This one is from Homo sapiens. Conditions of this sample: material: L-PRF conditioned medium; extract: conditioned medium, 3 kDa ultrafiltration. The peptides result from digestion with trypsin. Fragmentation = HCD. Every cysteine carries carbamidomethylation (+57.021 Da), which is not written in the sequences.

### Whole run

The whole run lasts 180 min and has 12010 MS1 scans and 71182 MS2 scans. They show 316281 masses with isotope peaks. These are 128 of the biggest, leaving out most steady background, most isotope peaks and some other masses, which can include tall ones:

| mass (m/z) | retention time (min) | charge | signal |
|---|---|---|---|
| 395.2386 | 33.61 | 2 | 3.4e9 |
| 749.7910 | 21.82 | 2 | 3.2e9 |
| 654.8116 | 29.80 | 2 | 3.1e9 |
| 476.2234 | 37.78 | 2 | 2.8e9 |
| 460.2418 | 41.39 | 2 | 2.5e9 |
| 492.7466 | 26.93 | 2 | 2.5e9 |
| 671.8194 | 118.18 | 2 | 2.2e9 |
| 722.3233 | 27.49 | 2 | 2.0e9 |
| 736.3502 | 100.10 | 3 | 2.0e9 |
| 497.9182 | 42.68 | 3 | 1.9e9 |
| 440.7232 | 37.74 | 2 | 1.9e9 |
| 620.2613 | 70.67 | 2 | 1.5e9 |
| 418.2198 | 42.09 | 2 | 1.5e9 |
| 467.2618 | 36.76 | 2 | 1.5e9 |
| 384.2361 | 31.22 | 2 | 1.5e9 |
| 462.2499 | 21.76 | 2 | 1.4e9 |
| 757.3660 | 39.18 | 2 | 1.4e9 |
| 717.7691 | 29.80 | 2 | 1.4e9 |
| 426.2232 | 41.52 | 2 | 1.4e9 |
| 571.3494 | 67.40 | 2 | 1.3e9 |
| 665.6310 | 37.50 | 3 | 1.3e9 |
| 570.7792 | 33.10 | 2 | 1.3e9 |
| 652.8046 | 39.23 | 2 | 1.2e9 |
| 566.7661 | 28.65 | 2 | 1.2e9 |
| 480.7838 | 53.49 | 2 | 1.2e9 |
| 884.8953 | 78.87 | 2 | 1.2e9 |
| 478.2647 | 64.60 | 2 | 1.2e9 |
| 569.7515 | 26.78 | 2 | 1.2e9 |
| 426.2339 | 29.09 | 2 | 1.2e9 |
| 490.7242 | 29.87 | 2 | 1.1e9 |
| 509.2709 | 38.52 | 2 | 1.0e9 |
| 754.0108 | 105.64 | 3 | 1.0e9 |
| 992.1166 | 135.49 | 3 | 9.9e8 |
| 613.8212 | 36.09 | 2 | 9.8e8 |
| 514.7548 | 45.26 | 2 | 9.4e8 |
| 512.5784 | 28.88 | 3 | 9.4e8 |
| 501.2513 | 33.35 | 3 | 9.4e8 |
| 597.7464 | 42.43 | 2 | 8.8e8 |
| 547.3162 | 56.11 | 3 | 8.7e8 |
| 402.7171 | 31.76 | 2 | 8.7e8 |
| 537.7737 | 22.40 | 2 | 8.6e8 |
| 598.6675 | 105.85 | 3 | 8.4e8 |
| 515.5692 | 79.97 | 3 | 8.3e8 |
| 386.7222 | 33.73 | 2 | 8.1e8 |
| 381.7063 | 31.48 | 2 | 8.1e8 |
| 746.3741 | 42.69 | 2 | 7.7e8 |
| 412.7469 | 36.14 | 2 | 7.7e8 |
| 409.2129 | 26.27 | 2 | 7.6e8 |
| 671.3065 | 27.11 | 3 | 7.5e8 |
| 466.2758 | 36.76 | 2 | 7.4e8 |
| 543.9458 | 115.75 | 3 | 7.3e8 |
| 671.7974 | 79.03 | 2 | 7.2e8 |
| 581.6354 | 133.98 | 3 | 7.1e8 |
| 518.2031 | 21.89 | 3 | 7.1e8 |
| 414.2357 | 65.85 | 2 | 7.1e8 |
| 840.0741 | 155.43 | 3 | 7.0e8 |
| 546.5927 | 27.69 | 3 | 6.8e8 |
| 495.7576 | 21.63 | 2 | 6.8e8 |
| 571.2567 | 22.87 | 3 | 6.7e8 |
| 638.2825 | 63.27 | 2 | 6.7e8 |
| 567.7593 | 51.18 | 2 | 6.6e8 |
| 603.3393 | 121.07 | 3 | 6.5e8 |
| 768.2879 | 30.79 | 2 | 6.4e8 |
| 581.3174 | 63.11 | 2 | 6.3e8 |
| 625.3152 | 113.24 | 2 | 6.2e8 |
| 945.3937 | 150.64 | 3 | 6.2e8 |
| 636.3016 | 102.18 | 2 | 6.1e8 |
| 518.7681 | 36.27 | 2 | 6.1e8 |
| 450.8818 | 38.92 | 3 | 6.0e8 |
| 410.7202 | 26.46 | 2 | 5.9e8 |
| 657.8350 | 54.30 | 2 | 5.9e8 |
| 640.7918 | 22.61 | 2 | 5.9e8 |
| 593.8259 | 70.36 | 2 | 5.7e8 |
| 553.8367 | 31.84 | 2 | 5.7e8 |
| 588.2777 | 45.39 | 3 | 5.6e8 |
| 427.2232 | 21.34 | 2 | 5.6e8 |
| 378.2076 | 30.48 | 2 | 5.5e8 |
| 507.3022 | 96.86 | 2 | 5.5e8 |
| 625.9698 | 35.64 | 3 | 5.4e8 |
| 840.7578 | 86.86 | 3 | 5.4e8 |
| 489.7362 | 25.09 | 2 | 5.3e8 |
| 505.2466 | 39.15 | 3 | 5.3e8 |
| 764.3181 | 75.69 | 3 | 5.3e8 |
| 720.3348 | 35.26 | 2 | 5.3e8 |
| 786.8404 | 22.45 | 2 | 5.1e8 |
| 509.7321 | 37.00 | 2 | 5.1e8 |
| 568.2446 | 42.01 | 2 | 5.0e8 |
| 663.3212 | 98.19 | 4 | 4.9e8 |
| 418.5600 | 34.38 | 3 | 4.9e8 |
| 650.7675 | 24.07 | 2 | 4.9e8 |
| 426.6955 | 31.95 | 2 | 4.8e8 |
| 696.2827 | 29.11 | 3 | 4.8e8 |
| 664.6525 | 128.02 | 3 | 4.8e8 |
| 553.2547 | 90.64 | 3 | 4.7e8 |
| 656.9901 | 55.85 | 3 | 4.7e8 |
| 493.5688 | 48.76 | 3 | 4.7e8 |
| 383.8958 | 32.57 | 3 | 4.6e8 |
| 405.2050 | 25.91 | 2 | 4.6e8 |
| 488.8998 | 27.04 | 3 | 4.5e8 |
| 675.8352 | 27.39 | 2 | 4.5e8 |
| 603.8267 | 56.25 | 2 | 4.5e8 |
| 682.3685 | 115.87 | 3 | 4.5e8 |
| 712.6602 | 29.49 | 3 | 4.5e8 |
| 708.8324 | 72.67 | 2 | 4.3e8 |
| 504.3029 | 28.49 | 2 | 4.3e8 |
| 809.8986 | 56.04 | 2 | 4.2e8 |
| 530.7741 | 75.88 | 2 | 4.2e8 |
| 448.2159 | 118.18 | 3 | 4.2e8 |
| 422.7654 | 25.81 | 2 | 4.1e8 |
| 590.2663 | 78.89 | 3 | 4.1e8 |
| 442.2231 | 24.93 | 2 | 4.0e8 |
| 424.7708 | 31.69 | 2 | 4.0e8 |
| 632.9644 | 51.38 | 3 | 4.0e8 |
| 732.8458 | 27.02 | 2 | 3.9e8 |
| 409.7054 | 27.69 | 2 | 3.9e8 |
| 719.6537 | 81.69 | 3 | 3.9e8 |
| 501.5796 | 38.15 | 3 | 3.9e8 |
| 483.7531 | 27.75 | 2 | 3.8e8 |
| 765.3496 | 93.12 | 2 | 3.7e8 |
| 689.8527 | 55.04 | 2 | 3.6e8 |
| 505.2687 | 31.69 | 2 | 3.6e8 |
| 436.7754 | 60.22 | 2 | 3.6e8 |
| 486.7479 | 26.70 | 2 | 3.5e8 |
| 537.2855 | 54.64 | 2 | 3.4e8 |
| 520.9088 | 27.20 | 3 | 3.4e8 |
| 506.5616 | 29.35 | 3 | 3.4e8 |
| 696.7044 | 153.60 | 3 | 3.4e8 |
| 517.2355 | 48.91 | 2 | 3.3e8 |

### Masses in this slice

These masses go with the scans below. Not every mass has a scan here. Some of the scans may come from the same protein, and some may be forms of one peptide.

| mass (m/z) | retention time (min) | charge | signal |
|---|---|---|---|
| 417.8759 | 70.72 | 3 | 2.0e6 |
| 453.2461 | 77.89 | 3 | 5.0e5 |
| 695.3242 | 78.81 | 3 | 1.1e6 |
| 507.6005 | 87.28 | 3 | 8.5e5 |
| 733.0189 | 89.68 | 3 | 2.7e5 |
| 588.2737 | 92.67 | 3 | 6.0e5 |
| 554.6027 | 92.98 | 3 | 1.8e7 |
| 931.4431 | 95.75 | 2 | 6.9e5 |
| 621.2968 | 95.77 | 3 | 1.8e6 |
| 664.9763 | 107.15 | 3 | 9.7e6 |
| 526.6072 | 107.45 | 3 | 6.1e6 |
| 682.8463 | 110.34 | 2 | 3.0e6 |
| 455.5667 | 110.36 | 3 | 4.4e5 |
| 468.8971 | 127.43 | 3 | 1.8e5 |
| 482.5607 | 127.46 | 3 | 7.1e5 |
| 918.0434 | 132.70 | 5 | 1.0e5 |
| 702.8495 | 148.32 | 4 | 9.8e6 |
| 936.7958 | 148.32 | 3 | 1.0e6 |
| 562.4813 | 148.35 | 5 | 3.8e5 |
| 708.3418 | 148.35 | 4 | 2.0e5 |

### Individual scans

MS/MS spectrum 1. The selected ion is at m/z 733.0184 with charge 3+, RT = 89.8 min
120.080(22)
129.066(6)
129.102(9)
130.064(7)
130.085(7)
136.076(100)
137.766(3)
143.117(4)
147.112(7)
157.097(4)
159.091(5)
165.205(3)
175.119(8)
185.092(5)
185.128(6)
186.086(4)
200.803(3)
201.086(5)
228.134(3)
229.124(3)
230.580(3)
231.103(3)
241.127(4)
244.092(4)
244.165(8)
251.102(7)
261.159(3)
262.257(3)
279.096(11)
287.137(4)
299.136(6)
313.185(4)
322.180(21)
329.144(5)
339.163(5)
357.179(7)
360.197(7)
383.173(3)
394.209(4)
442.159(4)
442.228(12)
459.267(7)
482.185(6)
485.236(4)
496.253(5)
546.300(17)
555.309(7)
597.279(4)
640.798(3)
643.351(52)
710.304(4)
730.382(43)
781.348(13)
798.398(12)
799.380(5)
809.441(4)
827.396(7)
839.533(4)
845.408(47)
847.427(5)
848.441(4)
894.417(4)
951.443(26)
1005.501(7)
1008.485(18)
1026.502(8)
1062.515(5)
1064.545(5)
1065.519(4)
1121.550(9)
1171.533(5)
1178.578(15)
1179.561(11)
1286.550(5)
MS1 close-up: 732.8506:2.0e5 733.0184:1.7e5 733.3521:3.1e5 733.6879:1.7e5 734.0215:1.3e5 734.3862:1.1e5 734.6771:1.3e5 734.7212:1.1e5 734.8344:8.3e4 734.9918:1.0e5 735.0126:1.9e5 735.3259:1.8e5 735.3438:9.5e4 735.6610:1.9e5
Proposed peptide: IAQELNELDYYDSPSVNAR
Confidence: 99%
Source protein: Alpha-actinin-1 (ACTN1, P12814)
Fragment ions:
136.076 imm Y
157.097 internal SP-CO
175.119 y1
185.092 internal SP
185.128 b2
186.086 internal NA
228.134 internal LN
244.092 internal NE
251.102 internal DY-CO
279.096 internal DY
313.185 b3
322.180 y6^2
329.144 internal AQE
357.179 y7-NH3^2
360.197 y3
442.159 internal DYY
442.228 b4
459.267 y4
485.236 internal QELN
546.300 y5
555.309 b5
643.351 y6
730.382 y7
798.398 b7
827.396 y8-H2O
845.408 y8
1008.485 y9
1026.502 b9
1171.533 y10
1286.550 y11

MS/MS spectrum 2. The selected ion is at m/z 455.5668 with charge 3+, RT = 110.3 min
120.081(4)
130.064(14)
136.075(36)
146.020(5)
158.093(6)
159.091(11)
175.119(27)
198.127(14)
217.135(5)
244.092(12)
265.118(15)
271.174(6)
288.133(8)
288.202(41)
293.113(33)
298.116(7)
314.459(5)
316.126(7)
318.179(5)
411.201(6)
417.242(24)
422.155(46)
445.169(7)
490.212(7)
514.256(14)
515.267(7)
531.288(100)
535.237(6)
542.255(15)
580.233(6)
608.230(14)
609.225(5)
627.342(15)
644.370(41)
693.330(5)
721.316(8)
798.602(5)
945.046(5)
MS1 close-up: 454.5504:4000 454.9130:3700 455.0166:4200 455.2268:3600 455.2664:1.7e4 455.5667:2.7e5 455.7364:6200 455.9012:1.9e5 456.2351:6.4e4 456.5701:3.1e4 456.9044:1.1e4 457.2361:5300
Proposed peptide: YEEWLLNEIR
Confidence: 99%
Source protein: Alpha-actinin-1 (ACTN1, P12814) (or a close relative)
Fragment ions:
136.075 imm Y
158.093 y1-NH3
159.091 imm W
175.119 y1
244.092 internal NE
265.118 a2
271.174 y2-NH3
288.133 internal EW-CO
288.202 y2
293.113 b2
298.116 internal EW-H2O
316.126 internal EW
417.242 y3
422.155 b3
445.169 internal EEW
514.256 y4-NH3
531.288 y4
608.230 b4
627.342 y5-NH3
644.370 y5
721.316 b5

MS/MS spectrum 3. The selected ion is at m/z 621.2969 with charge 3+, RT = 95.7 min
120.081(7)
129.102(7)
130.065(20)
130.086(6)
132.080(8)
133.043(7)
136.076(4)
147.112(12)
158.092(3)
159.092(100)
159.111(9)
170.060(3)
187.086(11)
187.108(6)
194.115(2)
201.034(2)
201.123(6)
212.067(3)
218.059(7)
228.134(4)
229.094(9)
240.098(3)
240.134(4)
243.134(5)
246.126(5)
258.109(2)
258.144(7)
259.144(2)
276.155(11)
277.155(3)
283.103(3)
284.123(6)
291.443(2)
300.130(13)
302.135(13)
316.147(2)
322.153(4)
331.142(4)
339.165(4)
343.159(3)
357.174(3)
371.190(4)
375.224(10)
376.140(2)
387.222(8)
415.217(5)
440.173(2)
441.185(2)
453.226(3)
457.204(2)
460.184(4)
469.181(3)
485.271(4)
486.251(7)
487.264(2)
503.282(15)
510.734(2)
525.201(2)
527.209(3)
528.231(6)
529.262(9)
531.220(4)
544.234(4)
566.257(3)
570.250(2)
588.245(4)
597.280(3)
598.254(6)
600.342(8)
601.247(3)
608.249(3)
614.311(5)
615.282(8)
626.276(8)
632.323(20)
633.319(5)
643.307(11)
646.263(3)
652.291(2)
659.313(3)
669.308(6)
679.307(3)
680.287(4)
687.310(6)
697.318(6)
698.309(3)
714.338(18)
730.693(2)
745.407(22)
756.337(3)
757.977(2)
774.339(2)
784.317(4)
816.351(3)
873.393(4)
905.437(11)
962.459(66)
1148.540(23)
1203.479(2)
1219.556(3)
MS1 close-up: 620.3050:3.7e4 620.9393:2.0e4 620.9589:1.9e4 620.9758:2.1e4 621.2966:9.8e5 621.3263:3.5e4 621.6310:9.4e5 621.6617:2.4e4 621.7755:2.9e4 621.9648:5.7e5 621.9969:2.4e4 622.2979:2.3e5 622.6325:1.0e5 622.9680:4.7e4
Proposed peptide: VSDINNAWGCLEQVEK
Confidence: 99%
Source protein: Alpha-actinin-1 (ACTN1, P12814)
Fragment ions:
129.102 y1-H2O
130.086 y1-NH3
133.043 imm C(cam)
147.112 y1
159.092 imm W
159.111 a2
187.108 b2
218.059 internal GC
228.134 internal IN
229.094 internal NN
240.098 internal EQ-H2O
243.134 internal LE
258.109 internal EQ
258.144 y2-H2O
276.155 y2
284.123 b3-H2O
300.130 internal NNA
302.135 b3
316.147 internal SDI
331.142 internal GCL
339.165 internal EQV-H2O
343.159 internal DIN
357.174 internal EQV
371.190 internal LEQ
375.224 y3
387.222 a4
415.217 b4
453.226 y7^2
457.204 internal DINN
460.184 internal GCLE
485.271 y4-H2O
486.251 y4-NH3
503.282 y4
529.262 b5
531.220 internal CLEQ
566.257 y9-NH3^2
614.311 y5-H2O
626.276 b6-NH3
632.323 y5
643.307 b6
697.318 b7-NH3
714.338 b7
745.407 y6
873.393 y15-NH3^2
905.437 y7
962.459 y8
1148.540 y9

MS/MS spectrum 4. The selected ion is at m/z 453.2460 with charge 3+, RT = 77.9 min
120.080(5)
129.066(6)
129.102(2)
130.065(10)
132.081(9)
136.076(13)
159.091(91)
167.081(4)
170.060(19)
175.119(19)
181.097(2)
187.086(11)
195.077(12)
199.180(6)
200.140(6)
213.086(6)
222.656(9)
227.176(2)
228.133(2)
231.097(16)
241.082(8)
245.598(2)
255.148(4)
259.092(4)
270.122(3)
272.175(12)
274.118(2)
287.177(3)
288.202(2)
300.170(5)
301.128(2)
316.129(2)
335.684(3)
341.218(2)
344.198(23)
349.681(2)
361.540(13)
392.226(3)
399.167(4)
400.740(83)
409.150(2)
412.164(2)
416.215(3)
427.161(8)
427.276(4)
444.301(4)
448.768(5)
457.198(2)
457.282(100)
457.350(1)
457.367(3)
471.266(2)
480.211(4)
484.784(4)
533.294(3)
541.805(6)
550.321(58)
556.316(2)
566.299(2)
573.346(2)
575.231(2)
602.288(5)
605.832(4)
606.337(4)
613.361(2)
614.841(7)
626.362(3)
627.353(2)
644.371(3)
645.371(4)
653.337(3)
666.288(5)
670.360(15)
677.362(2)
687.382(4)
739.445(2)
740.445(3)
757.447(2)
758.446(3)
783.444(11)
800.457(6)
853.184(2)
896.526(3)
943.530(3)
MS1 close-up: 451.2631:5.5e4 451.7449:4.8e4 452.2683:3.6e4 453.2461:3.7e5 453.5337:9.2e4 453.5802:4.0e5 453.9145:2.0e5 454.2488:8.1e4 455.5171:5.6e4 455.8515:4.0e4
Proposed peptide: EEWLLNEIRR
Confidence: 99%
Source protein: Alpha-actinin-1 (ACTN1, P12814) (or a close relative)
Fragment ions:
159.091 imm W
175.119 y1
199.180 internal LL-CO
200.140 internal LN-CO
222.656 y3^2
227.176 internal LL
228.133 internal LN
231.097 a2
241.082 b2-H2O
259.092 b2
272.175 internal WL-CO
287.177 y4^2
300.170 internal WL
316.129 internal EW
335.684 y5-NH3^2
341.218 internal LLN
344.198 y5^2
392.226 y6-NH3^2
400.740 y6^2
427.161 b3-H2O
427.276 y3-NH3
444.301 y3
448.768 y7-NH3^2
457.282 y7^2
541.805 y8-NH3^2
550.321 y8^2
556.316 y4-NH3
573.346 y4
605.832 y9-H2O^2
606.337 y9-H2O^2 M+1
614.841 y9^2
670.360 y5-NH3
687.382 y5
783.444 y6-NH3
896.526 y7-NH3

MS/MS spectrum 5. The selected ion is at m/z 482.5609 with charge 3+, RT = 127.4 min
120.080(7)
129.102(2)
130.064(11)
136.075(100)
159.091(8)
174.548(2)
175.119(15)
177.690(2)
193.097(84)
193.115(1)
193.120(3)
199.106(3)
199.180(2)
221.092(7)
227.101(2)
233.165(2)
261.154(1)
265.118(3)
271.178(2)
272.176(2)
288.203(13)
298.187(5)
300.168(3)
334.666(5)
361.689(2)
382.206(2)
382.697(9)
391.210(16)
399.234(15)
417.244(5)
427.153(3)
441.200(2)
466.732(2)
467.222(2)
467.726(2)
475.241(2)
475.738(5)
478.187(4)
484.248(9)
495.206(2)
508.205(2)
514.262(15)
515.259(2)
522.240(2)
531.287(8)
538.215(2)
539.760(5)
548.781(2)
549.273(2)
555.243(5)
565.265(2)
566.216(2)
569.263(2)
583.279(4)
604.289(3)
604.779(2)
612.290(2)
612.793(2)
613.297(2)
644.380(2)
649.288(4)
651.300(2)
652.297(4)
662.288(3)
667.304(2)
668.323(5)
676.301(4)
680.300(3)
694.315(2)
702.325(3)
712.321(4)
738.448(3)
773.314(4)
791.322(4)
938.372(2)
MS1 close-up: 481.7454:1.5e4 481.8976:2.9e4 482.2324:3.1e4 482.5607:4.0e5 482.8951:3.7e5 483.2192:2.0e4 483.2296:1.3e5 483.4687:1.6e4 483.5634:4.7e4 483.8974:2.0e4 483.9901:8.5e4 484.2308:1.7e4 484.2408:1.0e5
Proposed peptide: GYEEWLLNEIR plus an aluminium ion in place of three protons (+23.958 Da), site not determined
Confidence: 90%
Source protein: Alpha-actinin-1 (ACTN1, P12814) (or a close relative)
Fragment ions:
136.075 imm Y
159.091 imm W
175.119 y1
193.097 a2
221.092 b2
271.178 y2-NH3
272.176 internal WL-CO
288.203 y2
300.168 internal WL
334.666 y5^2
382.206 y6-H2O^2
382.697 y6-NH3^2
391.210 y6^2
441.200 y3
475.241 y7-H2O^2
475.738 y7-NH3^2
484.248 y7^2
538.215 y4-NH3
539.760 y8-H2O^2
548.781 y8^2
555.243 y4
604.289 y9-H2O^2
604.779 y9-NH3^2
613.297 y9^2
651.300 y5-NH3
668.323 y5

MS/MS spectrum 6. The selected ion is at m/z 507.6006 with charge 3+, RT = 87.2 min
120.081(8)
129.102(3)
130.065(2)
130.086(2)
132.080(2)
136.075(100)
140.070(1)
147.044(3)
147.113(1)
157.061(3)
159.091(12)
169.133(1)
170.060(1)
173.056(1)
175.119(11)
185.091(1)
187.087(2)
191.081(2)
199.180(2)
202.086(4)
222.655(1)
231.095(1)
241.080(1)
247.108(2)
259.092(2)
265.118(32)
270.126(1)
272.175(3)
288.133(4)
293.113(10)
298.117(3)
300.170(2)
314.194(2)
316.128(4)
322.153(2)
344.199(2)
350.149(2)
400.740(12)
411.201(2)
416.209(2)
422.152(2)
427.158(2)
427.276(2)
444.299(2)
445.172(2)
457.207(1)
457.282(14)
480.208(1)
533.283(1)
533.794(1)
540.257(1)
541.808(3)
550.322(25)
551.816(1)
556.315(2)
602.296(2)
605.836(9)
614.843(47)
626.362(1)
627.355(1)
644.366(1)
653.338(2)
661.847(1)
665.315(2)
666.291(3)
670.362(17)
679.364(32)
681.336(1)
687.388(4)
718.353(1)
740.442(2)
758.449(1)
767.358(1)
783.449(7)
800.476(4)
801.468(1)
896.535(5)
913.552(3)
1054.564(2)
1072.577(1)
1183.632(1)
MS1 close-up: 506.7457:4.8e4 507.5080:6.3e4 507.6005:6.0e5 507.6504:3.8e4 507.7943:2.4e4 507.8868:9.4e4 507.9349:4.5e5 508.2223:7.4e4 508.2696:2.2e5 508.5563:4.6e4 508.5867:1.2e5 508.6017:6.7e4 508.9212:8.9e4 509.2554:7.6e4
Compared with scan 2, the neutral mass is about 156.10 Da heavier. Recurring here: scan 2's b2, b3 and y1. Moved by the same mass: that scan's y2 to 444.299 (y3 here), y4 to 687.388 (y5 here), y5 to 800.476 (y6 here).
Proposed peptide: YEEWLLNEIRR
Confidence: 99%
Source protein: Alpha-actinin-1 (ACTN1, P12814) (or a close relative)
Fragment ions:
136.075 imm Y
159.091 imm W
175.119 y1
222.655 y3^2
231.095 internal EE-CO
241.080 internal EE-H2O
259.092 internal EE
265.118 a2
272.175 internal WL-CO
288.133 internal EW-CO
293.113 b2
298.117 internal EW-H2O
300.170 internal WL
314.194 y2-NH3
316.128 internal EW
344.199 y5^2
400.740 y6^2
422.152 b3
427.158 internal EEW-H2O
427.276 y3-NH3
444.299 y3
445.172 internal EEW
457.282 y7^2
541.808 y8-NH3^2
550.322 y8^2
556.315 y4-NH3
605.836 y9-H2O^2
614.843 y9^2
670.362 y5-NH3
679.364 y10^2
687.388 y5
783.449 y6-NH3
800.476 y6
896.535 y7-NH3
913.552 y7

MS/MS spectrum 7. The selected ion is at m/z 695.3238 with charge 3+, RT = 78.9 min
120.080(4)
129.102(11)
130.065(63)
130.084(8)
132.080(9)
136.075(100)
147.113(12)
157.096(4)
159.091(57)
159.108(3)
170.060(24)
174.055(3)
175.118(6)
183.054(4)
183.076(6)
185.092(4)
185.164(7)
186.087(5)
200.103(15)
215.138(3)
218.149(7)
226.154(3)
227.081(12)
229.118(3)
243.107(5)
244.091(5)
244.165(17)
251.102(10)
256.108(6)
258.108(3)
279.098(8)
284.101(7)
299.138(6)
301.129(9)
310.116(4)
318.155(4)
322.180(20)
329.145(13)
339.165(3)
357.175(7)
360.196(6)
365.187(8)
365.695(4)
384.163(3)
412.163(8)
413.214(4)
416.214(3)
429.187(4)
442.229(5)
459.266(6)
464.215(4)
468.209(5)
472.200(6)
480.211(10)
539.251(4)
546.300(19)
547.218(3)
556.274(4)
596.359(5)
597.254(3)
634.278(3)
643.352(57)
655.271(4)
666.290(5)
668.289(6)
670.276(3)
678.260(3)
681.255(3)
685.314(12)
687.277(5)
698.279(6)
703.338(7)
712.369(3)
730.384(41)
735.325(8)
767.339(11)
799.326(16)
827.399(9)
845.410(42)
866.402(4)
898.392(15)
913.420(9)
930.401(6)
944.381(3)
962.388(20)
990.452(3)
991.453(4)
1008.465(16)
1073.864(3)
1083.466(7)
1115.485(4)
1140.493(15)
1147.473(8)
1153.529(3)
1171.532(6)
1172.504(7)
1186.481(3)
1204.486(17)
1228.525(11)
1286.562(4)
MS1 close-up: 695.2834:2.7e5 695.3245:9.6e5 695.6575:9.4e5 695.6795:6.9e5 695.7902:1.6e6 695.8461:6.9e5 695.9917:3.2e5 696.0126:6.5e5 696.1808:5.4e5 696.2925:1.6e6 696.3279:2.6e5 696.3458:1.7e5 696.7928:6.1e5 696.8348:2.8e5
Relative to scan 1, this peptide measures about 113.08 Da lighter. Recurring here: scan 1's y5, y6, y6^2, y7, y8, y9, y10 and y11. Moved by the same mass: scan 1's b3 to 200.103 (b2 here), b4 to 329.145 (b3 here), b5 to 442.229 (b4 here), b7 to 685.314 (b6 here), b9 to 913.420 (b8 here).
Proposed peptide: AQELNELDYYDSPSVNAR
Confidence: 99%
Source protein: Alpha-actinin-1 (ACTN1, P12814)
Fragment ions:
136.075 imm Y
157.096 internal SP-CO
175.118 y1
183.076 b2-NH3
185.092 internal SP
186.087 internal NA
200.103 b2
229.118 internal LD
244.091 internal NE
251.102 internal DY-CO
258.108 internal QE
279.098 internal DY
322.180 y6^2
329.145 b3
339.165 internal ELN-H2O
357.175 internal ELN
360.196 y3
365.695 y7^2
442.229 b4
459.266 y4
472.200 internal NELD
539.251 b5-NH3
546.300 y5
556.274 b5
643.352 y6
668.289 b6-NH3
685.314 b6
712.369 y7-H2O
730.384 y7
827.399 y8-H2O
845.410 y8
913.420 b8
990.452 y9-H2O
991.453 y9-NH3
1008.465 y9
1153.529 y10-H2O
1171.532 y10
1286.562 y11

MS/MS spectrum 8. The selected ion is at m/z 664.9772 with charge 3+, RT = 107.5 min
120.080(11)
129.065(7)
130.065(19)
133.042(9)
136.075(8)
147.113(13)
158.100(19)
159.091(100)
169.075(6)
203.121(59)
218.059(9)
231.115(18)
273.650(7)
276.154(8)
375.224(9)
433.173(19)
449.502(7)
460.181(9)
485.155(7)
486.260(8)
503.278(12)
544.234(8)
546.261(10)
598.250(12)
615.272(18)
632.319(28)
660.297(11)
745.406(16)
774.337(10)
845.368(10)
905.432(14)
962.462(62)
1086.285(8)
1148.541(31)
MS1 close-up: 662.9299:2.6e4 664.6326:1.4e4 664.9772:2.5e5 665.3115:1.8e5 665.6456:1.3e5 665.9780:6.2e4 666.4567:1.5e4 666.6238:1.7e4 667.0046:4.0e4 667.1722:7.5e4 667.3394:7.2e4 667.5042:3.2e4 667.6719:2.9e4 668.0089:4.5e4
Against scan 3, the neutral mass is about 131.04 Da heavier. Recurring here: scan 3's y2, y3, y4, y5, y6, y7, y8 and y9. Shifted by that mass: scan 3's b3 to 433.173 (b4 here), b4 to 546.261 (b5 here), b5 to 660.297 (b6 here), b6 to 774.337 (b7 here), b7 to 845.368 (b8 here).
Proposed peptide: MVSDINNAWGCLEQVEK
Confidence: 99%
Source protein: Alpha-actinin-1 (ACTN1, P12814)
Fragment ions:
133.042 imm C(cam)
147.113 y1
159.091 imm W
203.121 a2
218.059 internal GC
231.115 b2
276.154 y2
375.224 y3
433.173 b4
460.181 internal GCLE
486.260 y4-NH3
503.278 y4
546.261 b5
632.319 y5
660.297 b6
745.406 y6
774.337 b7
845.368 b8
905.432 y7
962.462 y8
1148.541 y9

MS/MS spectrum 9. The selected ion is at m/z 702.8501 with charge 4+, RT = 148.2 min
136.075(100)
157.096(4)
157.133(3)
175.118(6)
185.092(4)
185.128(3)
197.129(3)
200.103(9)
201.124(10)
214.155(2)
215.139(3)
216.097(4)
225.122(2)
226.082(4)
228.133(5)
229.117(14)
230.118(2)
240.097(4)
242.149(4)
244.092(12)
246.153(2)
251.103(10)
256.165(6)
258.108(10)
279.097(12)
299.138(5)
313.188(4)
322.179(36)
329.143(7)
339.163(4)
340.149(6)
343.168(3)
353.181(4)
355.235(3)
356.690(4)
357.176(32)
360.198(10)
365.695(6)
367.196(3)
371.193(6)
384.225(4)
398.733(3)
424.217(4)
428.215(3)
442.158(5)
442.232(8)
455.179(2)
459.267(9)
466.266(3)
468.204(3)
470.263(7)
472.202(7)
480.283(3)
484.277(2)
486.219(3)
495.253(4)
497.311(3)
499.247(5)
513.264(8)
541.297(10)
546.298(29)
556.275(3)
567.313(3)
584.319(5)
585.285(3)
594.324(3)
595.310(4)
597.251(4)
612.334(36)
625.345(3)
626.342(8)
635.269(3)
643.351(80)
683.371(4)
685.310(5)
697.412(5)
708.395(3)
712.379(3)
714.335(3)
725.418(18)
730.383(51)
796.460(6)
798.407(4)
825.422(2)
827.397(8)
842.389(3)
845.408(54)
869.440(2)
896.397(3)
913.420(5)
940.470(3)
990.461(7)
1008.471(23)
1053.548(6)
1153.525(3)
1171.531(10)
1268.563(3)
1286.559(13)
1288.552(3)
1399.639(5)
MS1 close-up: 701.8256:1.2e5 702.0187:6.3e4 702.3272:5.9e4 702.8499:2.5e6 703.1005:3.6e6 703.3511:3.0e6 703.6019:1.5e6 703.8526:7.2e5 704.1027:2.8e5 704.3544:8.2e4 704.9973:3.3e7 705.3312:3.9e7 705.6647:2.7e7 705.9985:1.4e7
Relative to scan 1, this peptide measures about 611.34 Da heavier. Recurring here: scan 1's y5, y6, y6^2, y7, y8, y9, y10 and y11. Moved by the same mass: scan 1's b2 to 796.460 (b8 here), b4 to 1053.548 (b10 here).
Proposed peptide: VEQIAAIAQELNELDYYDSPSVNAR
Confidence: 99%
Source protein: Alpha-actinin-1 (ACTN1, P12814)
Fragment ions:
136.075 imm Y
157.096 internal SP-CO
157.133 internal IA-CO
175.118 y1
185.092 internal SP
185.128 internal IA
200.103 internal AQ
201.124 a2
214.155 internal QI-CO
216.097 internal NE-CO
226.082 internal NE-H2O
228.133 internal LN
229.117 b2
240.097 internal EQ-H2O
242.149 internal QI
244.092 internal NE
246.153 y2
251.103 internal DY-CO
256.165 internal IAA
258.108 internal EQ
279.097 internal DY
313.188 internal QIA
322.179 y6^2
329.143 internal AQE
339.163 b3-H2O
340.149 b3-NH3
343.168 y3-NH3
353.181 internal EQI-H2O
356.690 y7-H2O^2
357.176 b3
360.198 y3
365.695 y7^2
371.193 internal EQI
384.225 internal QIAA
442.158 internal DYY
442.232 internal EQIA
459.267 y4
470.263 b4
472.202 internal NELD
486.219 internal ELNE
541.297 b5
546.298 y5
594.324 b6-H2O
595.310 b6-NH3
612.334 b6
625.345 y6-H2O
635.269 y11-NH3^2
643.351 y6
708.395 b7-NH3
725.418 b7
730.383 y7
796.460 b8
827.397 y8-H2O
845.408 y8
990.461 y9-H2O
1008.471 y9
1053.548 b10
1153.525 y10-H2O
1171.531 y10
1286.559 y11
1399.639 y12

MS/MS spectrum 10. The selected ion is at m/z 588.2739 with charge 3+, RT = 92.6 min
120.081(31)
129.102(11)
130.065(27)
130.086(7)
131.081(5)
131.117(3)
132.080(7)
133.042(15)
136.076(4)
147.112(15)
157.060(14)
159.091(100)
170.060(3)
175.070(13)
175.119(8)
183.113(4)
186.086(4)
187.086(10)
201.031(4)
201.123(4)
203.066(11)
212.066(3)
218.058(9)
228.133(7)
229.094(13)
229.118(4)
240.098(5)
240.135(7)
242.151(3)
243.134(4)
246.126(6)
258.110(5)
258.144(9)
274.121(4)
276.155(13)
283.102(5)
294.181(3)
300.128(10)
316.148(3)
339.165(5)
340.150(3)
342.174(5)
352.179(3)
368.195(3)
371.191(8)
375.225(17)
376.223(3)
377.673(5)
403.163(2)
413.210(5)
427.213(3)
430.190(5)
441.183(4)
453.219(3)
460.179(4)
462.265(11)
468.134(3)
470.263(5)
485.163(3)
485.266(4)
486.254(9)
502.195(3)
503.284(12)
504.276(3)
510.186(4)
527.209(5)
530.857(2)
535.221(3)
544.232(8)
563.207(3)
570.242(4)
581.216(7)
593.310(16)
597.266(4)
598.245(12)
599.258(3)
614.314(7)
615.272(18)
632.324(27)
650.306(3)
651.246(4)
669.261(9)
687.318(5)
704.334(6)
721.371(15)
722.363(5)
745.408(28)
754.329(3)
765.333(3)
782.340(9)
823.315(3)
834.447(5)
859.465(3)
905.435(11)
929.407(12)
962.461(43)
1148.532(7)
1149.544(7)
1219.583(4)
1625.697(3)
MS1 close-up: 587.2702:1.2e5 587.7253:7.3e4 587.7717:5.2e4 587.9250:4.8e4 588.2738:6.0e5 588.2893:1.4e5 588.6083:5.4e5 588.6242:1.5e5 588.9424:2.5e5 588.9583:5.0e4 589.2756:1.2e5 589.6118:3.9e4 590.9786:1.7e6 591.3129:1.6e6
Relative to scan 3, the neutral mass is about 99.07 Da lighter. Shared peaks include that scan's y3, y4, y5, y6, y7, y7^2, y8 and y9. Shifted by that mass: scan 3's b3 to 203.066 (b2 here), b4 to 316.148 (b3 here), b5 to 430.190 (b4 here), b6 to 544.232 (b5 here), b7 to 615.272 (b6 here).
Proposed peptide: SDINNAWGCLEQVEK
Confidence: 99%
Source protein: Alpha-actinin-1 (ACTN1, P12814)
Fragment ions:
129.102 y1-H2O
130.086 y1-NH3
133.042 imm C(cam)
147.112 y1
159.091 imm W
175.070 a2
186.086 internal NA
201.123 internal DI-CO
203.066 b2
218.058 internal GC
228.133 internal IN
229.094 internal NN
229.118 internal DI
240.098 internal EQ-H2O
243.134 internal LE
246.126 internal CL-CO
258.110 internal EQ
258.144 y2-H2O
274.121 internal CL
276.155 y2
300.128 internal NNA
316.148 b3
342.174 internal INN
371.191 internal LEQ
375.225 y3
403.163 internal CLE
413.210 internal INNA
430.190 b4
453.219 y7^2
470.263 internal LEQV
485.266 y4-H2O
486.254 y4-NH3
503.284 y4
527.209 b5-NH3
544.232 b5
597.266 b6-H2O
598.245 b6-NH3
614.314 y5-H2O
615.272 b6
632.324 y5
745.408 y6
905.435 y7
962.461 y8
1148.532 y9
1149.544 y9 M+1
1219.583 y10

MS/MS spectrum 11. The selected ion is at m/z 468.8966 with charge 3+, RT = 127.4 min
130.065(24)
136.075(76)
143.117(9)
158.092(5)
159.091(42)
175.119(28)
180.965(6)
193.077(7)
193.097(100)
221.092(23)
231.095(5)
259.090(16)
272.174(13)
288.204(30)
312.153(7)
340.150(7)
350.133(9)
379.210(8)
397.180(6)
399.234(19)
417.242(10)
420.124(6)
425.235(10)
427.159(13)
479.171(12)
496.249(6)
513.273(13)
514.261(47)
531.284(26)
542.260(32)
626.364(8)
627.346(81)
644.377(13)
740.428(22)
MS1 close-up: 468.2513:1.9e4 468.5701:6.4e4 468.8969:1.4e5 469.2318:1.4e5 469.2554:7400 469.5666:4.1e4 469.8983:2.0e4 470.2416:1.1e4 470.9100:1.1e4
Proposed peptide: not identified

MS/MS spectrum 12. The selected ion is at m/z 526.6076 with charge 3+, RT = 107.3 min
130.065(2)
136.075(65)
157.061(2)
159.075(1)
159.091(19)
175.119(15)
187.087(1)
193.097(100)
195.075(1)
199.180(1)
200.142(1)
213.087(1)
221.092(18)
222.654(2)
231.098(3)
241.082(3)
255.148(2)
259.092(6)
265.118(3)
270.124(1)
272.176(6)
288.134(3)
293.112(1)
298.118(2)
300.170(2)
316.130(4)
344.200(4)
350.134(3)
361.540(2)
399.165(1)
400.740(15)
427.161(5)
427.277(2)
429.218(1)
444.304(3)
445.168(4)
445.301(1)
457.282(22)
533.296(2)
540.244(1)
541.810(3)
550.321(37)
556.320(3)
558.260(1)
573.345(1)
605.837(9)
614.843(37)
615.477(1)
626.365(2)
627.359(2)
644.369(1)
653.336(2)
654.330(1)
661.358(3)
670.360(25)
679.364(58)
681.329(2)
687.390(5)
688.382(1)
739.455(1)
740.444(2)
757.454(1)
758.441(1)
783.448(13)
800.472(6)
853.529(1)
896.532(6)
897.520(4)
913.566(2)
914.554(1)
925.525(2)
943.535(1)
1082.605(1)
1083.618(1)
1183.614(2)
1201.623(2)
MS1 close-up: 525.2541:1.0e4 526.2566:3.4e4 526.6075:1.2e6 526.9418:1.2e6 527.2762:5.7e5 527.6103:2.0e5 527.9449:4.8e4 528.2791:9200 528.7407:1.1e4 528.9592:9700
Relative to scan 6, this peptide measures about 57.02 Da heavier. Shared peaks include scan 6's y5, y5^2, y6, y6^2, y7^2, y8^2, y9^2 and y10^2. Shifted by that mass: that scan's b2 to 350.134 (b3 here).
Proposed peptide: GYEEWLLNEIRR
Confidence: 99%
Source protein: Alpha-actinin-1 (ACTN1, P12814) (or a close relative)
Fragment ions:
136.075 imm Y
159.091 imm W
175.119 y1
193.097 a2
221.092 b2
222.654 y3^2
231.098 internal EE-CO
241.082 internal EE-H2O
259.092 internal EE
265.118 internal YE-CO
272.176 internal WL-CO
288.134 internal EW-CO
293.112 internal YE
298.118 internal EW-H2O
300.170 internal WL
316.130 internal EW
344.200 y5^2
350.134 b3
400.740 y6^2
427.161 internal EEW-H2O
427.277 y3-NH3
444.304 y3
445.168 internal EEW
457.282 y7^2
541.810 y8-NH3^2
550.321 y8^2
556.320 y4-NH3
573.345 y4
605.837 y9-H2O^2
614.843 y9^2
670.360 y5-NH3
679.364 y10^2
687.390 y5
783.448 y6-NH3
800.472 y6
896.532 y7-NH3
1082.605 y8-NH3

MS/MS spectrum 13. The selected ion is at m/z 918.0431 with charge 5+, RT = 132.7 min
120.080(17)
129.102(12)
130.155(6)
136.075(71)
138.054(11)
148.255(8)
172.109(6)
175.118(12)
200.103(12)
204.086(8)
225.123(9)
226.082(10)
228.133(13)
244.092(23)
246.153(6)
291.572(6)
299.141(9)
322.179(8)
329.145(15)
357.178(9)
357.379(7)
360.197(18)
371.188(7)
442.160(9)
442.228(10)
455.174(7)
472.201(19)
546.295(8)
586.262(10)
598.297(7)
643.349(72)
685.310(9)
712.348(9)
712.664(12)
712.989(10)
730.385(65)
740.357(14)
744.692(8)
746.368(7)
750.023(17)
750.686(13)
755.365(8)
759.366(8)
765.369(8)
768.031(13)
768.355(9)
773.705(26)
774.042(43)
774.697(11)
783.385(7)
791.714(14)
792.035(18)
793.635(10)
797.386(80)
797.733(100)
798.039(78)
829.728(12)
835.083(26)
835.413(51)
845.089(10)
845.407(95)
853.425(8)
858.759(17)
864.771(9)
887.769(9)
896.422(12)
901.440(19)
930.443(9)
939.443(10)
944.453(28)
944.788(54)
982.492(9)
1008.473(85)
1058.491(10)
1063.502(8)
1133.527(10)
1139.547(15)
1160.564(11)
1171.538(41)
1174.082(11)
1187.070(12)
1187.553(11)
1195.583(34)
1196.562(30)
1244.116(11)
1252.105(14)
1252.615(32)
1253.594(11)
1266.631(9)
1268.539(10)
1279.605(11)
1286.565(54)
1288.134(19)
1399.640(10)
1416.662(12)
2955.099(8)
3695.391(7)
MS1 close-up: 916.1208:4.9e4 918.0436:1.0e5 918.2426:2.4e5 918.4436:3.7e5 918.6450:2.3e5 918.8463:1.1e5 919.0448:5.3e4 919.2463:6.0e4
Proposed peptide: [Carbamyl]-KHEAFESDLAAHQDRVEQIAAIAQELNELDYYDSPSVNAR
Confidence: 35%
Source protein: Alpha-actinin-1 (ACTN1, P12814), if the peptide is right
Fragment ions:
120.080 imm F
136.075 imm Y
172.109 b1
175.118 y1
200.103 internal AQ
228.133 internal LN
244.092 internal QD
246.153 y2
322.179 y6^2
329.145 internal AQE
357.178 y7-NH3^2
360.197 y3
371.188 internal EQI
442.160 internal DYY
442.228 internal EQIA
472.201 internal NELD
546.295 y5
586.262 b10^2
643.349 y6
730.385 y7
750.023 b19^3
773.705 b20^3
774.042 b20^3 M+1
797.386 b21^3
835.083 b22^3
835.413 b22^3 M+1
845.407 y8
858.759 b23^3
901.440 b24^3
930.443 b16-H2O^2
939.443 b16^2
944.453 b25^3
944.788 b25^3 M+1
1008.473 y9
1171.538 b10
1187.070 b21-NH3^2
1195.583 b21^2
1252.105 b22^2
1252.615 b22^2 M+1
1268.539 y11-H2O
1286.565 y11
1399.640 y12

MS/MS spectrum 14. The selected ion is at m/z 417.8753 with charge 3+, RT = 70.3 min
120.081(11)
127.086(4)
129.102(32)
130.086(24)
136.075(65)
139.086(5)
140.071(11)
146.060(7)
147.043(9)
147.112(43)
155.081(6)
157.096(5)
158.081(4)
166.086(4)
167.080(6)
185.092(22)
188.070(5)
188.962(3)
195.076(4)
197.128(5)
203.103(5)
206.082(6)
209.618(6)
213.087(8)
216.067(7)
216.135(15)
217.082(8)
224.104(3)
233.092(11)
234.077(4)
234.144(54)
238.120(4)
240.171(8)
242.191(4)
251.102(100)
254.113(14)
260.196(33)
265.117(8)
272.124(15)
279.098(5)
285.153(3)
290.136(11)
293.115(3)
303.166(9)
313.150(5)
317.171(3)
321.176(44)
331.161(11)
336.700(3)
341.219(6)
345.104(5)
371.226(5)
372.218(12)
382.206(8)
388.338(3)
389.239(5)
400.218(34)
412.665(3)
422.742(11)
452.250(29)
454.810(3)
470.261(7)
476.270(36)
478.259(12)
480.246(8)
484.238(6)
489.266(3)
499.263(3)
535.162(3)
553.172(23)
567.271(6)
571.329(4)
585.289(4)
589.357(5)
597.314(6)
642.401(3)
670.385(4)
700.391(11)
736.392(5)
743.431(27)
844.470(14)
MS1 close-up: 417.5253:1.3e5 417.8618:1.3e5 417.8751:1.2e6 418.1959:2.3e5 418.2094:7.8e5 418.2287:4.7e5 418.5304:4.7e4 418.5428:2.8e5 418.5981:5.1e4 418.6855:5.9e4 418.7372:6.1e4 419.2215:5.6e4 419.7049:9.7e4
Proposed peptide: DYETAT[Dehydrated]LSEIK
Confidence: 90%
Source protein: Alpha-actinin-1 (ACTN1, P12814)
Fragment ions:
127.086 internal AT[Dehydrated]-CO
129.102 y1-H2O
130.086 y1-NH3
136.075 imm Y
147.112 y1
155.081 internal AT[Dehydrated]
197.128 internal T[Dehydrated]L
217.082 internal SE
251.102 a2
260.196 y2
265.117 internal YE-CO
279.098 b2
293.115 internal YE
336.700 y6^2
371.226 y3-H2O
372.218 y7^2
389.239 y3
422.742 y8^2
476.270 y4
478.259 y9-H2O^2
589.357 y5
743.431 y7
844.470 y8

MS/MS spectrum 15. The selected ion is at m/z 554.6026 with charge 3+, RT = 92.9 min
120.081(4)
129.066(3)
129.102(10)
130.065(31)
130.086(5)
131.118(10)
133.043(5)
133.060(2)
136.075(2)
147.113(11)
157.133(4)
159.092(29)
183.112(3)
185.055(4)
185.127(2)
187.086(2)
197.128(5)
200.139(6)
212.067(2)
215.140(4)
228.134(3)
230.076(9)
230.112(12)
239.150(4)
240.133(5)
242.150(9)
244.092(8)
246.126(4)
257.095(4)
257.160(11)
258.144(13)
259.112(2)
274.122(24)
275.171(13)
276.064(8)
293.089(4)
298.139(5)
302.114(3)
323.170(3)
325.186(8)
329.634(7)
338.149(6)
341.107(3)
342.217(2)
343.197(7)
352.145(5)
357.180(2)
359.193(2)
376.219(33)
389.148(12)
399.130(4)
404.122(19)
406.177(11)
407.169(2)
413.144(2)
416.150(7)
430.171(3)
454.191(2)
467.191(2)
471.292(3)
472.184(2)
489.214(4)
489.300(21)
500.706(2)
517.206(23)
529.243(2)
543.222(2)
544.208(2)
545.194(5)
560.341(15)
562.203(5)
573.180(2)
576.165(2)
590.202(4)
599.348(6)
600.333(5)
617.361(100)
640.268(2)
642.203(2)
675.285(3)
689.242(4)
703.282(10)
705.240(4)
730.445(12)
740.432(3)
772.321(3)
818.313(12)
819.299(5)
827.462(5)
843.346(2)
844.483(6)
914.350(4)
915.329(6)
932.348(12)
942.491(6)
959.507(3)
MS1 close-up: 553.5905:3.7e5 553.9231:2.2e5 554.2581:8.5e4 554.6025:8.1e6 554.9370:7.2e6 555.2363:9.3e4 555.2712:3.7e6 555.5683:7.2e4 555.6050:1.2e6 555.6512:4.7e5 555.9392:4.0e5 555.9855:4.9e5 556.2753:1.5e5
Proposed peptide: ICDQWDNLGALTQK
Confidence: 99%
Source protein: Alpha-actinin-1 (ACTN1, P12814)
Fragment ions:
129.066 internal GA
129.102 y1-H2O
130.086 y1-NH3
133.043 imm C(cam)
147.113 y1
157.133 internal AL-CO
159.092 imm W
185.127 internal AL
197.128 internal LT-H2O
200.139 internal NL-CO
215.140 internal LT
228.134 internal NL
230.076 internal DN
230.112 internal TQ
242.150 internal LGA
244.092 internal DQ
246.126 a2
257.160 y2-H2O
258.144 y2-NH3
274.122 b2
275.171 y2
276.064 internal CD
302.114 internal WD
325.186 internal LTQ-H2O
343.197 internal LTQ
359.193 y3-NH3
376.219 y3
389.148 b3
404.122 internal CDQ
430.171 internal DQW
471.292 y4-H2O
489.214 a4
489.300 y4
517.206 b4
529.243 internal WDNL
560.341 y5
590.202 internal CDQW
599.348 y6-H2O
600.333 y6-NH3
617.361 y6
703.282 b5
730.445 y7
818.313 b6
827.462 y8-NH3
844.483 y8
914.350 b7-H2O
915.329 b7-NH3
932.348 b7
942.491 y9-NH3
959.507 y9

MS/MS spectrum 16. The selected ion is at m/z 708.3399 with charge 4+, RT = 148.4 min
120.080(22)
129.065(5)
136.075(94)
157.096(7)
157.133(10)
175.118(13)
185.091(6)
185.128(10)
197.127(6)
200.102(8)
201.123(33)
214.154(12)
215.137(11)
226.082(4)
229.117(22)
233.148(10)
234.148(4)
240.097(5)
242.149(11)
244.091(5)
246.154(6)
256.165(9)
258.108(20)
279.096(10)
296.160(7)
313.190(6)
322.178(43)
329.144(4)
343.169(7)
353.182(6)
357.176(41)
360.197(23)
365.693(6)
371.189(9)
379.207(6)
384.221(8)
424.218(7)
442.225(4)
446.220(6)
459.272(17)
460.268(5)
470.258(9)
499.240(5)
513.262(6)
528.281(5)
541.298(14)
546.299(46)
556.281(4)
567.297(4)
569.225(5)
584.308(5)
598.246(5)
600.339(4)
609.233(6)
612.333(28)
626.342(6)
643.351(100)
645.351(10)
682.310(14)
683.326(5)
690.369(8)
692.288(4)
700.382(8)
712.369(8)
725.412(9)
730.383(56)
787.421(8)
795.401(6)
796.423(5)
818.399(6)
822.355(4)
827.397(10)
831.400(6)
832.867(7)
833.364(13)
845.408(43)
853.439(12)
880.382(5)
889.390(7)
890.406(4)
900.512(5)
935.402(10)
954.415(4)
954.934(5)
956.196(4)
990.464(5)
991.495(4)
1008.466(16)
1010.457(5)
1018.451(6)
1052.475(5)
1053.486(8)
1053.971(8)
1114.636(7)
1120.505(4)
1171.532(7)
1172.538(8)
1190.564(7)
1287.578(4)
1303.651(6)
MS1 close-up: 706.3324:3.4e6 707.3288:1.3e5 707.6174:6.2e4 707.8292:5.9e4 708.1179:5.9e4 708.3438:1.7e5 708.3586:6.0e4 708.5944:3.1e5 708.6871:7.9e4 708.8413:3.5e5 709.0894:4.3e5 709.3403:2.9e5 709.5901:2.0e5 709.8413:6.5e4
Relative to scan 9, the neutral mass is about 21.96 Da heavier. The peaks in common include that scan's y5, y6, y6^2, y7, y7^2, y8, y9 and y10.
Proposed peptide: VEQIAAIAQELNELDYYDSPSVNAR plus a sodium ion in place of a proton (+21.982 Da), site not determined
Confidence: 90%
Source protein: Alpha-actinin-1 (ACTN1, P12814)
Fragment ions:
136.075 imm Y
157.096 internal SP-CO
157.133 internal IA-CO
175.118 y1
185.091 internal SP
185.128 internal IA
200.102 internal AQ
201.123 a2
214.154 internal QI-CO
229.117 b2
240.097 internal EQ-H2O
242.149 internal QI
246.154 y2
256.165 internal IAA
258.108 internal EQ
279.096 internal DY
322.178 y6^2
329.144 internal AQE
343.169 y3-NH3
353.182 internal EQI-H2O
357.176 b3
360.197 y3
365.693 y7^2
371.189 internal EQI
384.221 internal QIAA
442.225 internal EQIA
459.272 y4
470.258 b4
528.281 y5-H2O
541.298 b5
546.299 y5
612.333 b6
643.351 y6
712.369 y7-H2O
725.412 b7
730.383 y7
827.397 y8-H2O
832.867 y14^2
833.364 y14^2 M+1
845.408 y8
880.382 y15-H2O^2
889.390 y15^2
990.464 y9-H2O
1008.466 y9
1053.486 y18^2
1171.532 y10
1172.538 y21-NH3^2

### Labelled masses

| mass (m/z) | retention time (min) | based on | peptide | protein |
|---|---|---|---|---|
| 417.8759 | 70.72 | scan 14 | DYETAT[Dehydrated]LSEIK | ACTN1 |
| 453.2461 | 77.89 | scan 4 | EEWLLNEIRR | ACTN1 (or a close relative) |
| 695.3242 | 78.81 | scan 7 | AQELNELDYYDSPSVNAR | ACTN1 |
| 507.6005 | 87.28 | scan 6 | YEEWLLNEIRR | ACTN1 (or a close relative) |
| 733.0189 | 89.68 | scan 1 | IAQELNELDYYDSPSVNAR | ACTN1 |
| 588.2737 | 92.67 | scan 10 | SDINNAWGCLEQVEK | ACTN1 |
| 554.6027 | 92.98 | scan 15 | ICDQWDNLGALTQK | ACTN1 |
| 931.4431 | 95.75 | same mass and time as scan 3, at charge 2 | VSDINNAWGCLEQVEK | ACTN1 |
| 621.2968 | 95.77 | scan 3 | VSDINNAWGCLEQVEK | ACTN1 |
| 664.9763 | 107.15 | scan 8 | MVSDINNAWGCLEQVEK | ACTN1 |
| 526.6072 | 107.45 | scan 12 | GYEEWLLNEIRR | ACTN1 (or a close relative) |
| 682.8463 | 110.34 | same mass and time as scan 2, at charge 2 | YEEWLLNEIR | ACTN1 (or a close relative) |
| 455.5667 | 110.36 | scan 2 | YEEWLLNEIR | ACTN1 (or a close relative) |
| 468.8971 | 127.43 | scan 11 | not assigned | - |
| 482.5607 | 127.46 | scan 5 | GYEEWLLNEIR with an aluminium ion in place of three protons (+23.958 Da); the site is not settled | ACTN1 (or a close relative) |
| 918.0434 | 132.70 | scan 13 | [Carbamyl]-KHEAFESDLAAHQDRVEQIAAIAQELNELDYYDSPSVNAR (only a guess) | ACTN1, if the peptide is right |
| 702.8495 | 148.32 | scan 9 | VEQIAAIAQELNELDYYDSPSVNAR | ACTN1 |
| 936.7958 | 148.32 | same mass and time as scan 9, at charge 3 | VEQIAAIAQELNELDYYDSPSVNAR | ACTN1 |
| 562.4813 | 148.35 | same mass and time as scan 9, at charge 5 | VEQIAAIAQELNELDYYDSPSVNAR | ACTN1 |
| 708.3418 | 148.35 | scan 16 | VEQIAAIAQELNELDYYDSPSVNAR and a sodium ion in place of a proton (+21.982 Da), position not fixed by the fragments | ACTN1 |

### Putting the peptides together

- Scans 1, 2, 3, 4, 5, 6, 7, 8, 9, 10, 12, 14, 15 and 16: 13 peptides of Alpha-actinin-1 (ACTN1, P12814). These scans cover residues 360-388, 421-431, 451-475 and 479-492 of its 892 residues. 5 of the peptides could also come from a close relative. Scan 13 may belong here too.